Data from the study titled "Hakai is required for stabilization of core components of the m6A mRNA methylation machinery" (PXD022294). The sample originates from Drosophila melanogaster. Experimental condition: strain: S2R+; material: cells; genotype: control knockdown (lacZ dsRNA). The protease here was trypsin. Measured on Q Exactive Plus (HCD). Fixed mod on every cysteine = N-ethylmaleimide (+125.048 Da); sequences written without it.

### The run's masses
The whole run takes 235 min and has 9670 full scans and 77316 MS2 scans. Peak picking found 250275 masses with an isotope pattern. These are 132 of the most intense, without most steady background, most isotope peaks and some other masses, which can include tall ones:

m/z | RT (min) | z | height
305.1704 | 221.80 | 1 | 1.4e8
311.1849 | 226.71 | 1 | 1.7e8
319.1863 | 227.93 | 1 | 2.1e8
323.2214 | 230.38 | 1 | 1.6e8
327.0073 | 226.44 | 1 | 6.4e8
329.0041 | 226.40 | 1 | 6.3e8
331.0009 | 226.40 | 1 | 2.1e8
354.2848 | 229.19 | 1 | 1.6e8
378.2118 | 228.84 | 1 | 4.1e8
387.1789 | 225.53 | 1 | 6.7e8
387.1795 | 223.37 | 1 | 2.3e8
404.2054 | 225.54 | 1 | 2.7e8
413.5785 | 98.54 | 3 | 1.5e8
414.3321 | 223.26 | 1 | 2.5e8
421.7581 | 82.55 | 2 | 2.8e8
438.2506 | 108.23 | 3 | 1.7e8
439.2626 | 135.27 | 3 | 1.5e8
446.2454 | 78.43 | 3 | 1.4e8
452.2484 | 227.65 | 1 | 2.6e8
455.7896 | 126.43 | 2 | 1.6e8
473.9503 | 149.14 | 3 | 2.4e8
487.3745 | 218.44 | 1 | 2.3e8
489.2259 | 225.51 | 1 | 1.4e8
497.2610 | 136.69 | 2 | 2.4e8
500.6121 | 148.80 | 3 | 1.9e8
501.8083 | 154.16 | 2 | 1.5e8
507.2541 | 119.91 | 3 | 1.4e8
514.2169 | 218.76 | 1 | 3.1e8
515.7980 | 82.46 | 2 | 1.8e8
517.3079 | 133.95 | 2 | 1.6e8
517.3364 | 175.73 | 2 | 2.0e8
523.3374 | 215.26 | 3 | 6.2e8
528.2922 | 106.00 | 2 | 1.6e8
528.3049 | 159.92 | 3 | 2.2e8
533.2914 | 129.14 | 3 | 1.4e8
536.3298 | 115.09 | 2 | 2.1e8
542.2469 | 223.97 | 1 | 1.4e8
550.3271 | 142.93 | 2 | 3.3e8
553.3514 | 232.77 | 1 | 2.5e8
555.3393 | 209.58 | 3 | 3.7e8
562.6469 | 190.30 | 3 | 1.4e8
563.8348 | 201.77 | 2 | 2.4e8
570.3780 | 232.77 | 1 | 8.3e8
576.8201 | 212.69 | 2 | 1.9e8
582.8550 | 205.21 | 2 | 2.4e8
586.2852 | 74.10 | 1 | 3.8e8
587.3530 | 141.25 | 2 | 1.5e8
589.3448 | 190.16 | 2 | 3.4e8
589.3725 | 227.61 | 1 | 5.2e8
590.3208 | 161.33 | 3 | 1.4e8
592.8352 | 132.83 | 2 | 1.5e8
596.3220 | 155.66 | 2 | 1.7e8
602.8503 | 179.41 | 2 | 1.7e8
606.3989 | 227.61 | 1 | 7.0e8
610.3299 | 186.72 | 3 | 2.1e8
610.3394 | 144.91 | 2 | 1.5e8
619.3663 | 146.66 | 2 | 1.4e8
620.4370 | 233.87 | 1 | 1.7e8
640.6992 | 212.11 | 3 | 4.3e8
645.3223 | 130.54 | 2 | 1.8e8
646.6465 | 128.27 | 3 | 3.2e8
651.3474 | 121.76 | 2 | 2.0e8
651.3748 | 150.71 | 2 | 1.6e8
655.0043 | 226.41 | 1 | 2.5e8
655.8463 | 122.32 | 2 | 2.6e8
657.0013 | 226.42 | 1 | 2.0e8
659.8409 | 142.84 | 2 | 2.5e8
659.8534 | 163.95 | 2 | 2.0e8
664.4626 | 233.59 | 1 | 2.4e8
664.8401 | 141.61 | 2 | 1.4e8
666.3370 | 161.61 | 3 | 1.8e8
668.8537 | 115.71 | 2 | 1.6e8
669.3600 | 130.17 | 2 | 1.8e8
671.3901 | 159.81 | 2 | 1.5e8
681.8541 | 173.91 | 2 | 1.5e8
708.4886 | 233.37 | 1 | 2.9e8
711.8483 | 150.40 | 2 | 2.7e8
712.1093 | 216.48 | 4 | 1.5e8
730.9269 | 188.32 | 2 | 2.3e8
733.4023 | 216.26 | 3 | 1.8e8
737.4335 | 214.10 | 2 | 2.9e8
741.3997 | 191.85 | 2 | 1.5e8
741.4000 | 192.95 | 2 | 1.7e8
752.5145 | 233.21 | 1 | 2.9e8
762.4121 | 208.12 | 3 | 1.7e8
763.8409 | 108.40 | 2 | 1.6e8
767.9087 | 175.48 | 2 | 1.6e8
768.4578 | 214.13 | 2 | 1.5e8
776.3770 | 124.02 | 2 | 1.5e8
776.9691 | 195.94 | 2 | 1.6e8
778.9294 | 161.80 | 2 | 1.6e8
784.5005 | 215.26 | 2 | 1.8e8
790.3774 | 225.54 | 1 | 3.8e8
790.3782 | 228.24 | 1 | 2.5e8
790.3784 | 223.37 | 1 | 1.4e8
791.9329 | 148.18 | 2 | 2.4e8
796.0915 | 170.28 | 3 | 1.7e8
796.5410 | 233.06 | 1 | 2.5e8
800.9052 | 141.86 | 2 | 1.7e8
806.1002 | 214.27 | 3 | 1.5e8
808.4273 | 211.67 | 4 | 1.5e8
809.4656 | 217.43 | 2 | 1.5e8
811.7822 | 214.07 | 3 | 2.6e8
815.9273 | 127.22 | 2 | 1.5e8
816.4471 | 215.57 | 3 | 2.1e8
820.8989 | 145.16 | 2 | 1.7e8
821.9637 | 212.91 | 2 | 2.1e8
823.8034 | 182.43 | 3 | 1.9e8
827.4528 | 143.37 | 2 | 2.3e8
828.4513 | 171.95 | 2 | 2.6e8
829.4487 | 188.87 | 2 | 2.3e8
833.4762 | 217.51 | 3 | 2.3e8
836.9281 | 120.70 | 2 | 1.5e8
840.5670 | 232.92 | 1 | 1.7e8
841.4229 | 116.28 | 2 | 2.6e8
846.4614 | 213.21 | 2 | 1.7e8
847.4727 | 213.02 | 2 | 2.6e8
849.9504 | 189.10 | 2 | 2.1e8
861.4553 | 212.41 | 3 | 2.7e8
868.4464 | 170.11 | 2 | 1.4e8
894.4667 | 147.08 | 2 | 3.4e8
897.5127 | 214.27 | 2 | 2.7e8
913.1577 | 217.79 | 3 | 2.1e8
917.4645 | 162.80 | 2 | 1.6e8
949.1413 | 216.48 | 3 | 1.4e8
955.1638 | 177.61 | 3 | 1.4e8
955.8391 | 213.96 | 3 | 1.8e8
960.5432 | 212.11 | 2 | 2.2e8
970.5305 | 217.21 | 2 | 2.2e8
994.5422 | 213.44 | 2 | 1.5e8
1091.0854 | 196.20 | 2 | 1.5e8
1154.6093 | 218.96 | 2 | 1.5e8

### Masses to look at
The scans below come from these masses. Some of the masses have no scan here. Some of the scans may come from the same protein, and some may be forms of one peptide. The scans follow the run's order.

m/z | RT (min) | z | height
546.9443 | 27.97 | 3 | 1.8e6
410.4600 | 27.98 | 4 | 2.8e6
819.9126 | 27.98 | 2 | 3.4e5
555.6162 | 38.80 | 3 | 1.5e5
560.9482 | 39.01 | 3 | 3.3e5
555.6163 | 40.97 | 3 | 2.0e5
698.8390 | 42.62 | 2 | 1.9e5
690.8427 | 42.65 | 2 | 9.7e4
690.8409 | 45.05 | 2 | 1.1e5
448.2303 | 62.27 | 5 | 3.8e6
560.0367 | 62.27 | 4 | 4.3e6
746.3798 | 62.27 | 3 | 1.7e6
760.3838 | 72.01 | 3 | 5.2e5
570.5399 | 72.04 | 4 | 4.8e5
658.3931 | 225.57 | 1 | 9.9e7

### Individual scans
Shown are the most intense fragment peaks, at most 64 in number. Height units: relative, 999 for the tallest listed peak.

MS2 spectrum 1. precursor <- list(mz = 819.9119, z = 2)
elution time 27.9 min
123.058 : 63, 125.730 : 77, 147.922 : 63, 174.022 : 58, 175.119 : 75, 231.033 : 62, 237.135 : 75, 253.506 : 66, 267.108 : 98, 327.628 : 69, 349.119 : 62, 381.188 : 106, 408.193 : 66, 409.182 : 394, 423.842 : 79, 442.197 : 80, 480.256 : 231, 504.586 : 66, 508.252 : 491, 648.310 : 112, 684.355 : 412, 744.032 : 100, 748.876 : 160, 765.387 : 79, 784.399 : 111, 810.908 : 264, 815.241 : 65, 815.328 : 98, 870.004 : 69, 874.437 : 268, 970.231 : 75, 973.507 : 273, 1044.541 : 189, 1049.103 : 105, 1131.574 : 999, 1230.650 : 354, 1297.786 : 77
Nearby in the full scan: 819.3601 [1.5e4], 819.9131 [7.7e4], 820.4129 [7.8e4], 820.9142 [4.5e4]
Matched peaks: 175.119 = y1, 237.135 = internal-HV, 267.108 = internal-EH, 381.188 = a4, 409.182 = b4, 480.256 = a5, 508.252 = b5, 648.310 = b7-H2O, 684.355 = y12++, 748.876 = y13++, 765.387 = b8, 784.399 = y14++, 810.908 = prec-H2O++, 874.437 = y7, 973.507 = y8, 1044.541 = y9, 1131.574 = y10, 1230.650 = y11
Matches:
* AAEHVSAVNAEEKQR [very strong, 99%]
Source protein: Kinesin heavy chain (Khc, P17210)

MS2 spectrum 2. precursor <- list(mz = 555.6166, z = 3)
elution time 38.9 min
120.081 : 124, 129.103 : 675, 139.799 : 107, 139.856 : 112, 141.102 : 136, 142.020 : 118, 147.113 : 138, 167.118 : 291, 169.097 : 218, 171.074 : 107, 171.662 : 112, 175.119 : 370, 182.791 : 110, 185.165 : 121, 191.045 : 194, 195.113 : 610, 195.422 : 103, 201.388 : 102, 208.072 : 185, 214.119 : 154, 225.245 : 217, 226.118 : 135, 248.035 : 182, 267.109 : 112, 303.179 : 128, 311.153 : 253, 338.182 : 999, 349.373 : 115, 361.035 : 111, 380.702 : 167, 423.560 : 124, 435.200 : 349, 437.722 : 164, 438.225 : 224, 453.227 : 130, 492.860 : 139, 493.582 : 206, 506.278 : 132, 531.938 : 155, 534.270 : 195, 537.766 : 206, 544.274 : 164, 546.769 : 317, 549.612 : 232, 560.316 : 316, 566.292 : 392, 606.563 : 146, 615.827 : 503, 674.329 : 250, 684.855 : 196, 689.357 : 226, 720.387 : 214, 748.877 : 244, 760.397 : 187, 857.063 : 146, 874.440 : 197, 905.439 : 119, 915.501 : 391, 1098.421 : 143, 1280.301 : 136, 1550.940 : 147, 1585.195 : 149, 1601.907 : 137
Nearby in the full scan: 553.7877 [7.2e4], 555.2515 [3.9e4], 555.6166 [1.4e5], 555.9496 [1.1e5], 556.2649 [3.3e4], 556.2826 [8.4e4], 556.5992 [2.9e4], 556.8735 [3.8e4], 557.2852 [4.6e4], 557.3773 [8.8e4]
Compared with scan 1, the neutral mass is about 26.02 Da heavier. Recurring here: scan 1's y1, y7 and y13++. Moved by the same mass: scan 1's b4 to 435.200, b5 to 534.270.
Matched peaks: 141.102 = a2, 169.097 = b2, 175.119 = y1, 303.179 = y2, 311.153 = b6++, 380.702 = y6++, 435.200 = b4, 437.722 = y7++, 453.227 = b9++, 534.270 = b5, 549.612 = prec-H2O+++, 560.316 = y4, 566.292 = y10++, 615.827 = y11++, 674.329 = b7-H2O, 689.357 = y5, 748.877 = y13++, 760.397 = y6, 874.440 = y7, 905.439 = b9
Matches:
* (+26.02)-AAEHVSAVNAEEKQR [strong, 85%]
* other [very weak, 15%]
Source protein: Kinesin heavy chain (Khc, P17210)

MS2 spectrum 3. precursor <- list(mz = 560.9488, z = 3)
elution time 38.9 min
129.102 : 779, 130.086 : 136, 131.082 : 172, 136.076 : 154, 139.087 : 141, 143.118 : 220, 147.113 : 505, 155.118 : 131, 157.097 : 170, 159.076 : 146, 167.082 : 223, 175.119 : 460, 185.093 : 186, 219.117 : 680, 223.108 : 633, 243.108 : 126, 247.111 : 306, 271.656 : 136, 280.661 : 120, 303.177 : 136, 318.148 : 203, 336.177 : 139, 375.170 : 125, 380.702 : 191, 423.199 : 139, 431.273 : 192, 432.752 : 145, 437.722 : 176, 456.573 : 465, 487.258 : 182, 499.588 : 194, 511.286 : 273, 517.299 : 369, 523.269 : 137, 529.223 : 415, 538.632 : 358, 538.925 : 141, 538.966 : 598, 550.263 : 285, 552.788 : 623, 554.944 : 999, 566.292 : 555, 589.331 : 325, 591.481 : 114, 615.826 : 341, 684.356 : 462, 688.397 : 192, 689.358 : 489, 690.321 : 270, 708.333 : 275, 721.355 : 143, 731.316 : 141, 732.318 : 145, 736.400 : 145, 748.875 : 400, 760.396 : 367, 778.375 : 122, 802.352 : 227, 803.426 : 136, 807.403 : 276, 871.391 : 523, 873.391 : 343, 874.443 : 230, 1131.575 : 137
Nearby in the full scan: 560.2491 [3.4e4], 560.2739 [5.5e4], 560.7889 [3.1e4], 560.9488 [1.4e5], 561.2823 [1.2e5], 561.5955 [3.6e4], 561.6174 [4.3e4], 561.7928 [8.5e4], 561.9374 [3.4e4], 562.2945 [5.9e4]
Relative to scan 1, this peptide measures about 42.02 Da heavier. Recurring here: scan 1's y1, y7, y10, y12++ and y13++. Moved by the same mass: scan 1's b5 to 550.263, b8 to 807.403.
Matched peaks: 131.082 = internal-SA-CO, 157.097 = a2, 159.076 = internal-SA, 167.082 = b2-H2O, 175.119 = y1, 185.093 = b2, 271.656 = y4-H2O++, 280.661 = y4++, 303.177 = y2, 336.177 = y5-H2O++, 380.702 = y6++, 431.273 = y3, 437.722 = y7++, 456.573 = y12+++, 487.258 = y8++, 499.588 = y13+++, 523.269 = y14+++, 550.263 = b5, 554.944 = prec-H2O+++, 566.292 = y10++, 615.826 = y11++, 684.356 = y12++, 689.358 = y5, 690.321 = b7-H2O, 708.333 = b7, 748.875 = y13++, 760.396 = y6, 807.403 = b8, 874.443 = y7, 1131.575 = y10
Matches:
* (+42.01)-AAEHVSAVNAEEKQR [weak, 60%]
* other [weak, 40%]
Source protein: Kinesin heavy chain (Khc, P17210), if the peptide is right

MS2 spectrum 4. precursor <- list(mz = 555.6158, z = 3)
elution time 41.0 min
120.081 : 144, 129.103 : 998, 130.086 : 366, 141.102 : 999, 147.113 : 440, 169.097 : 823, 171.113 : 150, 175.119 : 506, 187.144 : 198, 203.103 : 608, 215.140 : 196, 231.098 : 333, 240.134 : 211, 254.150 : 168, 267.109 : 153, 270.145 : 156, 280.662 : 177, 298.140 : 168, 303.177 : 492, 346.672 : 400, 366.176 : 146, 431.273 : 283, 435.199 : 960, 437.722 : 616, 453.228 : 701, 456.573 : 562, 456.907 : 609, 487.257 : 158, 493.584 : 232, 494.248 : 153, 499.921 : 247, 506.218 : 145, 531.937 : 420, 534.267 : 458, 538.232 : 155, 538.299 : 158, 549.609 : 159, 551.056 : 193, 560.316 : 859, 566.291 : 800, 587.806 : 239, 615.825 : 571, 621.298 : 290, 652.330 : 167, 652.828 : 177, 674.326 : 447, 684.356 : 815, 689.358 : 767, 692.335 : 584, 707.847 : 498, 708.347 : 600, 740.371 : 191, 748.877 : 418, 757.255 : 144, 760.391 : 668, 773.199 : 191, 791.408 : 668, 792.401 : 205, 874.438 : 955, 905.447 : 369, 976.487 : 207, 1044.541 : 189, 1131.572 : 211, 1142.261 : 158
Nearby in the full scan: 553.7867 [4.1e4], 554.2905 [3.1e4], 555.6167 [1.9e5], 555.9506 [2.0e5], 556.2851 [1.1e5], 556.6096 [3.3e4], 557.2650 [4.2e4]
The same precursor as scan 2, but 2 min later. Shared peaks include that scan's y4, y5, y6, y7, y7++, y10++, y11++ and y13++.
Matched peaks: 141.102 = a2, 169.097 = b2, 171.113 = internal-AV, 175.119 = y1, 267.109 = internal-EH, 270.145 = a3, 280.662 = y4++, 298.140 = b3, 303.177 = y2, 346.672 = b7++, 366.176 = internal-EHV, 431.273 = y3, 435.199 = b4, 437.722 = y7++, 453.228 = b9++, 456.573 = y12+++, 456.907 = y12+++ iso1, 487.257 = y8++, 534.267 = b5, 549.609 = prec-H2O+++, 560.316 = y4, 566.291 = y10++, 615.825 = y11++, 621.298 = b6, 674.326 = b7-H2O, 684.356 = y12++, 689.358 = y5, 692.335 = b7, 748.877 = y13++, 760.391 = y6, 791.408 = b8, 874.438 = y7, 905.447 = b9, 976.487 = b10, 1044.541 = y9, 1131.572 = y10
Matches:
* (+26.02)-AAEHVSAVNAEEKQR [strong, 85%]
* other [very weak, 15%]
Source protein: Kinesin heavy chain (Khc, P17210)

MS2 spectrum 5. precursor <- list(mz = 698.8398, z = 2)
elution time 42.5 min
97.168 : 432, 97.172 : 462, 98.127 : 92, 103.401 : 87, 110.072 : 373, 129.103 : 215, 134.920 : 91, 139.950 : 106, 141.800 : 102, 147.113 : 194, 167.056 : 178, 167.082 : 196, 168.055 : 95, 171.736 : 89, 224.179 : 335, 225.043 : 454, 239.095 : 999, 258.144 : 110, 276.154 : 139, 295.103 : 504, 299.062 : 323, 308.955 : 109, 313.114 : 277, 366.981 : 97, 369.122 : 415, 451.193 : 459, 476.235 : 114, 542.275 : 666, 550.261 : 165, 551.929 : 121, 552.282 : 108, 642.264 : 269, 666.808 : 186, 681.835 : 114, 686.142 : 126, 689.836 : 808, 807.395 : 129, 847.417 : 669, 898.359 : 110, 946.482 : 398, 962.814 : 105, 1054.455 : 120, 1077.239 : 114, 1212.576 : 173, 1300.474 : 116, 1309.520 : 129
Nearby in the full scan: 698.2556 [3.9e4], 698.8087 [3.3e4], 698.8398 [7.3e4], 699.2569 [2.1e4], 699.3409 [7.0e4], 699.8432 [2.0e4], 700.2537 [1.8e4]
Matched peaks: 110.072 = imm. H, 129.103 = y1-H2O, 147.113 = y1, 167.082 = b2-H2O, 258.144 = y2-H2O, 276.154 = y2, 451.193 = b4, 476.235 = y4, 542.275 = y10++, 550.261 = b5, 689.836 = prec-H2O++, 807.395 = b8, 847.417 = y8, 946.482 = y9, 1212.576 = y11
Matches:
* (+42.01)-AAEHVSAVNAEEK [moderate, 65%]
* other [very weak, 35%]
Source protein: Kinesin heavy chain (Khc, P17210), if the peptide is right

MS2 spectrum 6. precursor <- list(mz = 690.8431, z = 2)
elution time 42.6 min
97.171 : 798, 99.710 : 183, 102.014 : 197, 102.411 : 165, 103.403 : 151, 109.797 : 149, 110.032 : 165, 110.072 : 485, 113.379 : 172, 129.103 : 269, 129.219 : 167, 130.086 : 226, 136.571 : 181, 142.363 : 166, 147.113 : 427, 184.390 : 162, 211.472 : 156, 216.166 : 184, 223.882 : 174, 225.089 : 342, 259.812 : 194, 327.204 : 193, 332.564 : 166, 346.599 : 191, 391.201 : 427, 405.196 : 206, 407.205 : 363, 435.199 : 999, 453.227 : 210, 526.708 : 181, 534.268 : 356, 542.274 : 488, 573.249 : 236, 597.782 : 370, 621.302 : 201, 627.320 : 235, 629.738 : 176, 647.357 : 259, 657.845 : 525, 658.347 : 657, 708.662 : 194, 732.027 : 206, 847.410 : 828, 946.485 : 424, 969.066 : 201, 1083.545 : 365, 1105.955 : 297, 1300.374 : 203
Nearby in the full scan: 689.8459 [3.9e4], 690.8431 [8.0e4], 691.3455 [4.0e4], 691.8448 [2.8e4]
Compared with scan 4, the neutral mass is about 284.15 Da lighter. Shared peaks include that scan's b4, b5, b6 and b9++. Shifted by that mass, divided by the ion's charge: scan 4's y5 to 405.196 (y3 here), y10 to 847.410 (y8 here), y12++ to 542.274 (y10++ here).
Matched peaks: 110.072 = imm. H, 129.103 = y1-H2O, 130.086 = y1-NH3, 147.113 = y1, 405.196 = y3, 407.205 = a4, 435.199 = b4, 453.227 = b9++, 534.268 = b5, 542.274 = y10++, 573.249 = y5-NH3, 621.302 = b6, 847.410 = y8, 946.485 = y9, 1083.545 = y10
Matches:
* (+26.02)-AAEHVSAVNAEEK [moderate, 75%]
* other [very weak, 25%]
Source protein: Kinesin heavy chain (Khc, P17210), if the peptide is right

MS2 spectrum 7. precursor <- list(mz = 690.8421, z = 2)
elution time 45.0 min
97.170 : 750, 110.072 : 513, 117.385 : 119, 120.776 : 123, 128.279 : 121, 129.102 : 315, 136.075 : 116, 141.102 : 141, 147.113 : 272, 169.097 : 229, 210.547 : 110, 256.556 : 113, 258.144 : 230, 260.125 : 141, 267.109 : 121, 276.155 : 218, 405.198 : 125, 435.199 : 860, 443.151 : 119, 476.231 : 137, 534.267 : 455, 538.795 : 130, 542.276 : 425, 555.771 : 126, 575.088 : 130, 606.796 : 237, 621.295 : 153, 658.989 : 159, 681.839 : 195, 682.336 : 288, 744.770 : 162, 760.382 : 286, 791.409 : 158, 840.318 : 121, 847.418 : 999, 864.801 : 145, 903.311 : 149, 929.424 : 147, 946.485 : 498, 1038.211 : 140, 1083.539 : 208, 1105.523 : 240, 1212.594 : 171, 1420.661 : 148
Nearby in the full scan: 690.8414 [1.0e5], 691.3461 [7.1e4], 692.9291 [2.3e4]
Compared with scan 4, the neutral mass is about 284.16 Da lighter. The peaks in common include that scan's b2, b4, b5, b6 and b8. Shifted by that mass: that scan's y3 to 147.113 (y1 here), y4 to 276.155 (y2 here), y5 to 405.198 (y3 here), y6 to 476.231 (y4 here), y9 to 760.382 (y7 here).
Matched peaks: 110.072 = imm. H, 129.102 = y1-H2O, 141.102 = a2, 147.113 = y1, 169.097 = b2, 258.144 = y2-H2O, 267.109 = internal-EH, 276.155 = y2, 405.198 = y3, 435.199 = b4, 476.231 = y4, 534.267 = b5, 542.276 = y10++, 606.796 = y11++, 621.295 = b6, 681.839 = prec-H2O++, 682.336 = prec-NH3++, 760.382 = y7, 791.409 = b8, 847.418 = y8, 946.485 = y9, 1083.539 = y10, 1105.523 = b11, 1212.594 = y11
Matches:
* (+26.02)-AAEHVSAVNAEEK [strong, 85%]
* other [very weak, 15%]
Source protein: Kinesin heavy chain (Khc, P17210)

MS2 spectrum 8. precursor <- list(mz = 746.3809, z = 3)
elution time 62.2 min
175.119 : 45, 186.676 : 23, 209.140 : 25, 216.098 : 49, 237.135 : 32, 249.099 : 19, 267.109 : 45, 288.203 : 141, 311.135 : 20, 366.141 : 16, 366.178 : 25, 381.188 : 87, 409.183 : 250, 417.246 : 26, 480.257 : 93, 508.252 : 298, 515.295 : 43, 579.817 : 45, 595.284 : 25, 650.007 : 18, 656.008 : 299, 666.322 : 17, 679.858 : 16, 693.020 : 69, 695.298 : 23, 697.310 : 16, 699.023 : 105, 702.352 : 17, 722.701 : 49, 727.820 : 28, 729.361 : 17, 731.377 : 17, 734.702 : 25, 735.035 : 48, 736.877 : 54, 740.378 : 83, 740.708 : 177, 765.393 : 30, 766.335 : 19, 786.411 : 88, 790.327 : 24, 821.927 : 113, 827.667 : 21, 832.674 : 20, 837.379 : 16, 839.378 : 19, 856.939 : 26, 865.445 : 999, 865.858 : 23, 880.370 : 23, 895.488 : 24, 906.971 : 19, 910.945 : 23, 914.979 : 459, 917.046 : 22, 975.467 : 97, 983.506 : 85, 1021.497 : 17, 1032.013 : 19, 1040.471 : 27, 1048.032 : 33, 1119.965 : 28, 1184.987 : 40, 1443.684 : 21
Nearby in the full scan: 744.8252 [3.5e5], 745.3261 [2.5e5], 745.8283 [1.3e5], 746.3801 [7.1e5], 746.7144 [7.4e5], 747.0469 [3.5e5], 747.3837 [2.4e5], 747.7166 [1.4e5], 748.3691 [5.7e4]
Compared with scan 1, this peptide measures about 598.31 Da heavier. Recurring here: that scan's b4, b5, b8 and y1. Shifted by that mass, divided by the ion's charge: that scan's y12++ to 983.506 (y17++ here), y13++ to 1048.032 (y18++ here).
Matched peaks: 175.119 = y1, 209.140 = internal-HV-CO, 237.135 = internal-HV, 249.099 = internal-EH-H2O, 267.109 = internal-EH, 288.203 = y2, 366.178 = internal-EHV, 381.188 = a4, 409.183 = b4, 417.246 = y3, 480.257 = a5, 508.252 = b5, 515.295 = y8++, 579.817 = y9++, 595.284 = b6, 656.008 = y17+++, 666.322 = b7, 679.858 = y11++, 699.023 = y18+++, 722.701 = y19+++, 736.877 = y12++, 740.378 = prec-H2O+++, 740.708 = prec-NH3+++, 765.393 = b8, 786.411 = y13++, 821.927 = y14++, 856.939 = y15-NH3++, 865.445 = y15++, 910.945 = b17++, 914.979 = y16++, 975.467 = b18++, 983.506 = y17++, 1032.013 = b19++, 1048.032 = y18++
Matches:
* AAEHVSAVNAEEKQRAEELR [very strong, 99%]
Source protein: Kinesin heavy chain (Khc, P17210)

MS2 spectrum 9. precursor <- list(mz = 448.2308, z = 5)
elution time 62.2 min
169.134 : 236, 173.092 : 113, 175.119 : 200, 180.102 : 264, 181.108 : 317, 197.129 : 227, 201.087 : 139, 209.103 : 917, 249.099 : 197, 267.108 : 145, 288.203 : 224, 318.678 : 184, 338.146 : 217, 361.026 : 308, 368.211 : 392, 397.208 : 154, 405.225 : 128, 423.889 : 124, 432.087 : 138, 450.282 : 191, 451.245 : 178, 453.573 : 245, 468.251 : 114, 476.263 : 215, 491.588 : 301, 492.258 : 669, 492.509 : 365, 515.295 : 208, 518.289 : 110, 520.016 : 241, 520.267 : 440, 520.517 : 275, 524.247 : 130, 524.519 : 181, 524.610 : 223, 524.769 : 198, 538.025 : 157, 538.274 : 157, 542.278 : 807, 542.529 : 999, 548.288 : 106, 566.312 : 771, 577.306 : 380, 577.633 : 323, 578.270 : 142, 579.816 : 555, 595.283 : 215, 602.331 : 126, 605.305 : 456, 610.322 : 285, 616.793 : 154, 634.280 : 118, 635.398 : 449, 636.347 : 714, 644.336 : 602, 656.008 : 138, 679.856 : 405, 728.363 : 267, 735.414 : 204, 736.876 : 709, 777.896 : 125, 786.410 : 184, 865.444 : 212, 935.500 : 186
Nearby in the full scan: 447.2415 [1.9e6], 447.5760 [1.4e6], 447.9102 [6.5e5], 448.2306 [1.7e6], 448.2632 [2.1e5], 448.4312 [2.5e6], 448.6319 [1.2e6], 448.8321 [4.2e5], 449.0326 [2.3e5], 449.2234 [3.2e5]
Same neutral mass as scan 8, at another charge and at about the same time. Shared peaks include scan 8's y2, y8++, y9++, y11++, y12++, y13++, y15++ and y17+++.
Matched peaks: 175.119 = y1, 288.203 = y2, 338.146 = internal-AEH, 451.245 = y7++, 453.573 = y11+++, 491.588 = y12+++, 515.295 = y8++, 524.610 = y13+++, 548.288 = y14+++, 579.816 = y9++, 595.283 = b6, 610.322 = y16+++, 644.336 = y10++, 656.008 = y17+++, 679.856 = y11++, 728.363 = y12-NH3++, 736.876 = y12++, 777.896 = y13-NH3++, 786.410 = y13++, 865.444 = y15++
Matches:
* AAEHVSAVNAEEKQRAEELR [very strong, 99%]
Source protein: Kinesin heavy chain (Khc, P17210)
Likely co-fragmented peptide: HAPVAEVGEKFR, 3+, precursor 447.24. Ions: 209.103 = b2, 405.225 = b4, 450.282 = y3, 476.263 = b5, 605.305 = b6, 636.347 = y5, 735.414 = y6, 935.500 = y8

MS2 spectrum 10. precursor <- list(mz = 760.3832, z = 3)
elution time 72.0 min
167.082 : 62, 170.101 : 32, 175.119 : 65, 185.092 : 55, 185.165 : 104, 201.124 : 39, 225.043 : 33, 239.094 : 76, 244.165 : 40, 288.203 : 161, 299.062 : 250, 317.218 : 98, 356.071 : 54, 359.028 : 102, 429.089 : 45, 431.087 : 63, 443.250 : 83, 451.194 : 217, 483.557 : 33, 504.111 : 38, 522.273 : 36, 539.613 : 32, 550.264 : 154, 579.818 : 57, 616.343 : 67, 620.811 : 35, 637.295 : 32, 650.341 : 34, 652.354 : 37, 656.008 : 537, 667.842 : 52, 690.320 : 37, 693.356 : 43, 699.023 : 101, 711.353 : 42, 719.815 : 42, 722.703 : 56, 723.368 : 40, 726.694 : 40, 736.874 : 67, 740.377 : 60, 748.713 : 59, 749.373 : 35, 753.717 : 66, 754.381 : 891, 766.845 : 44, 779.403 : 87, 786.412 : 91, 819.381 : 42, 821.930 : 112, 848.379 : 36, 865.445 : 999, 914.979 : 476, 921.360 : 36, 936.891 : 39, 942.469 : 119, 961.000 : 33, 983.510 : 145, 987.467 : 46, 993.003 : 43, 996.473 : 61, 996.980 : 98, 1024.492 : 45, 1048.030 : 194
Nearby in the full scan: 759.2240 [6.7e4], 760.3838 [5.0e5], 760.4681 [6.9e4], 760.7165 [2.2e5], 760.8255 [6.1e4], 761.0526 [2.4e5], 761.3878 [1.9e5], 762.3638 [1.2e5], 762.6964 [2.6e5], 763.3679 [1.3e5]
Compared with scan 8, the neutral mass is about 42.01 Da heavier. Recurring here: that scan's y14++, y15++, y16++, y17++, y17+++, y18++, y18+++ and y19+++. Moved by the same mass, divided by the ion's charge: scan 8's b4 to 451.194, b5 to 550.264, b6 to 637.295, b18++ to 996.473.
Matched peaks: 167.082 = b2-H2O, 175.119 = y1, 185.092 = b2, 288.203 = y2, 451.194 = b4, 550.264 = b5, 579.818 = y9++, 637.295 = b6, 656.008 = y17+++, 690.320 = b7-H2O, 699.023 = y18+++, 722.703 = y19+++, 736.874 = y12++, 754.381 = prec-H2O+++, 786.412 = y13++, 821.930 = y14++, 865.445 = y15++, 914.979 = y16++, 983.510 = y17++, 987.467 = b18-H2O++, 996.473 = b18++, 996.980 = b18++ iso1, 1048.030 = y18++
Matches:
* (+42.01)-AAEHVSAVNAEEKQRAEELR [strong, 85%]
* other [very weak, 15%]
Source protein: Kinesin heavy chain (Khc, P17210)

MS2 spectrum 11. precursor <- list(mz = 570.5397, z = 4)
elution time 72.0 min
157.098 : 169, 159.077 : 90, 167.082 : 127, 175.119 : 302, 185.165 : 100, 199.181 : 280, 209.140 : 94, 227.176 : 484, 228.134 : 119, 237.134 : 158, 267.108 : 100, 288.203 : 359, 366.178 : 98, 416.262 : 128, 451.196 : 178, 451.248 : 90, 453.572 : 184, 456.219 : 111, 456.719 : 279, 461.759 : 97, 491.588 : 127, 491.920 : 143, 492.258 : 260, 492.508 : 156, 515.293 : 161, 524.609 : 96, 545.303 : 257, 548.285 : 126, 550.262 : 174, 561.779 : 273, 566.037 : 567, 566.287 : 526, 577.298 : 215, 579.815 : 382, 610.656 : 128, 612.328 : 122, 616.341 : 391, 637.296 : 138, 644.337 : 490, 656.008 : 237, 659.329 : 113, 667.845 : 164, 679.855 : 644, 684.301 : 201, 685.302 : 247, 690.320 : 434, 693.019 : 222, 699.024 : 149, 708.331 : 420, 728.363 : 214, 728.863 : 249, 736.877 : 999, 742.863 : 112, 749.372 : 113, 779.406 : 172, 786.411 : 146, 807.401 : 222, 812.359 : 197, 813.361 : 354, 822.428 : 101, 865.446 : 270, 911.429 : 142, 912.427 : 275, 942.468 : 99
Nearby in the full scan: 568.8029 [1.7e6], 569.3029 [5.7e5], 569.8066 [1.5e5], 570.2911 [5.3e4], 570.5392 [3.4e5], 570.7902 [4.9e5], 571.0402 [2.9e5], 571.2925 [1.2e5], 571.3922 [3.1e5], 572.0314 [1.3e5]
The same neutral mass as scan 10, in a different charge state and at about the same time. Shared peaks include scan 10's y1, y2, y9++, y12++, y13++, y15++, y17+++ and y18+++.
Matched peaks: 157.098 = a2, 159.077 = internal-SA, 167.082 = b2-H2O, 175.119 = y1, 209.140 = internal-HV-CO, 237.134 = internal-HV, 267.108 = internal-EH, 288.203 = y2, 366.178 = internal-EHV, 451.196 = b4, 451.248 = y7++, 453.572 = y11+++, 491.588 = y12+++, 491.920 = y12+++ iso1, 492.258 = y17++++, 492.508 = y17++++ iso1, 515.293 = y8++, 524.609 = y13+++, 548.285 = y14+++, 550.262 = b5, 566.037 = prec-H2O++++, 566.287 = prec-NH3++++, 577.298 = y15+++, 579.815 = y9++, 637.296 = b6, 644.337 = y10++, 656.008 = y17+++, 679.855 = y11++, 690.320 = b7-H2O, 699.024 = y18+++, 708.331 = b7, 728.363 = y12-NH3++, 728.863 = y12-NH3++ iso1, 736.877 = y12++, 779.406 = a8, 786.411 = y13++, 807.401 = b8, 865.446 = y15++
Matches:
* (+42.01)-AAEHVSAVNAEEKQRAEELR [weak, 60%]
* other [weak, 40%]
Source protein: Kinesin heavy chain (Khc, P17210), if the peptide is right

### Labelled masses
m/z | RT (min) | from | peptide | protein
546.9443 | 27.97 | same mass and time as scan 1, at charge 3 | AAEHVSAVNAEEKQR | Khc
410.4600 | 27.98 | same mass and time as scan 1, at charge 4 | AAEHVSAVNAEEKQR | Khc
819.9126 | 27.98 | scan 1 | AAEHVSAVNAEEKQR | Khc
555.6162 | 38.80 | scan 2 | (+26.02)-AAEHVSAVNAEEKQR | Khc
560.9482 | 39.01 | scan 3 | (+42.01)-AAEHVSAVNAEEKQR (uncertain) | Khc, if the peptide is right
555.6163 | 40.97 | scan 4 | (+26.02)-AAEHVSAVNAEEKQR | Khc
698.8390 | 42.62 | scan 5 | (+42.01)-AAEHVSAVNAEEK (uncertain) | Khc, if the peptide is right
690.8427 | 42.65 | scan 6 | (+26.02)-AAEHVSAVNAEEK (uncertain) | Khc, if the peptide is right
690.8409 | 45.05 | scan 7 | (+26.02)-AAEHVSAVNAEEK | Khc
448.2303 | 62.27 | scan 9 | AAEHVSAVNAEEKQRAEELR | Khc
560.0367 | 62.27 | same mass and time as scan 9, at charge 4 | AAEHVSAVNAEEKQRAEELR | Khc
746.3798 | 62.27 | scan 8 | AAEHVSAVNAEEKQRAEELR | Khc
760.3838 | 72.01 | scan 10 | (+42.01)-AAEHVSAVNAEEKQRAEELR | Khc
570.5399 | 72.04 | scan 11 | (+42.01)-AAEHVSAVNAEEKQRAEELR (uncertain) | Khc, if the peptide is right
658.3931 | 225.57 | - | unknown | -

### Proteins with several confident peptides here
- Scans 1, 2, 4, 7, 8, 9 and 10: 3 peptides of Kinesin heavy chain (Khc, P17210). These scans cover residues 700-719 of its 975 residues. Scans 3, 5, 6 and 11 may belong here too.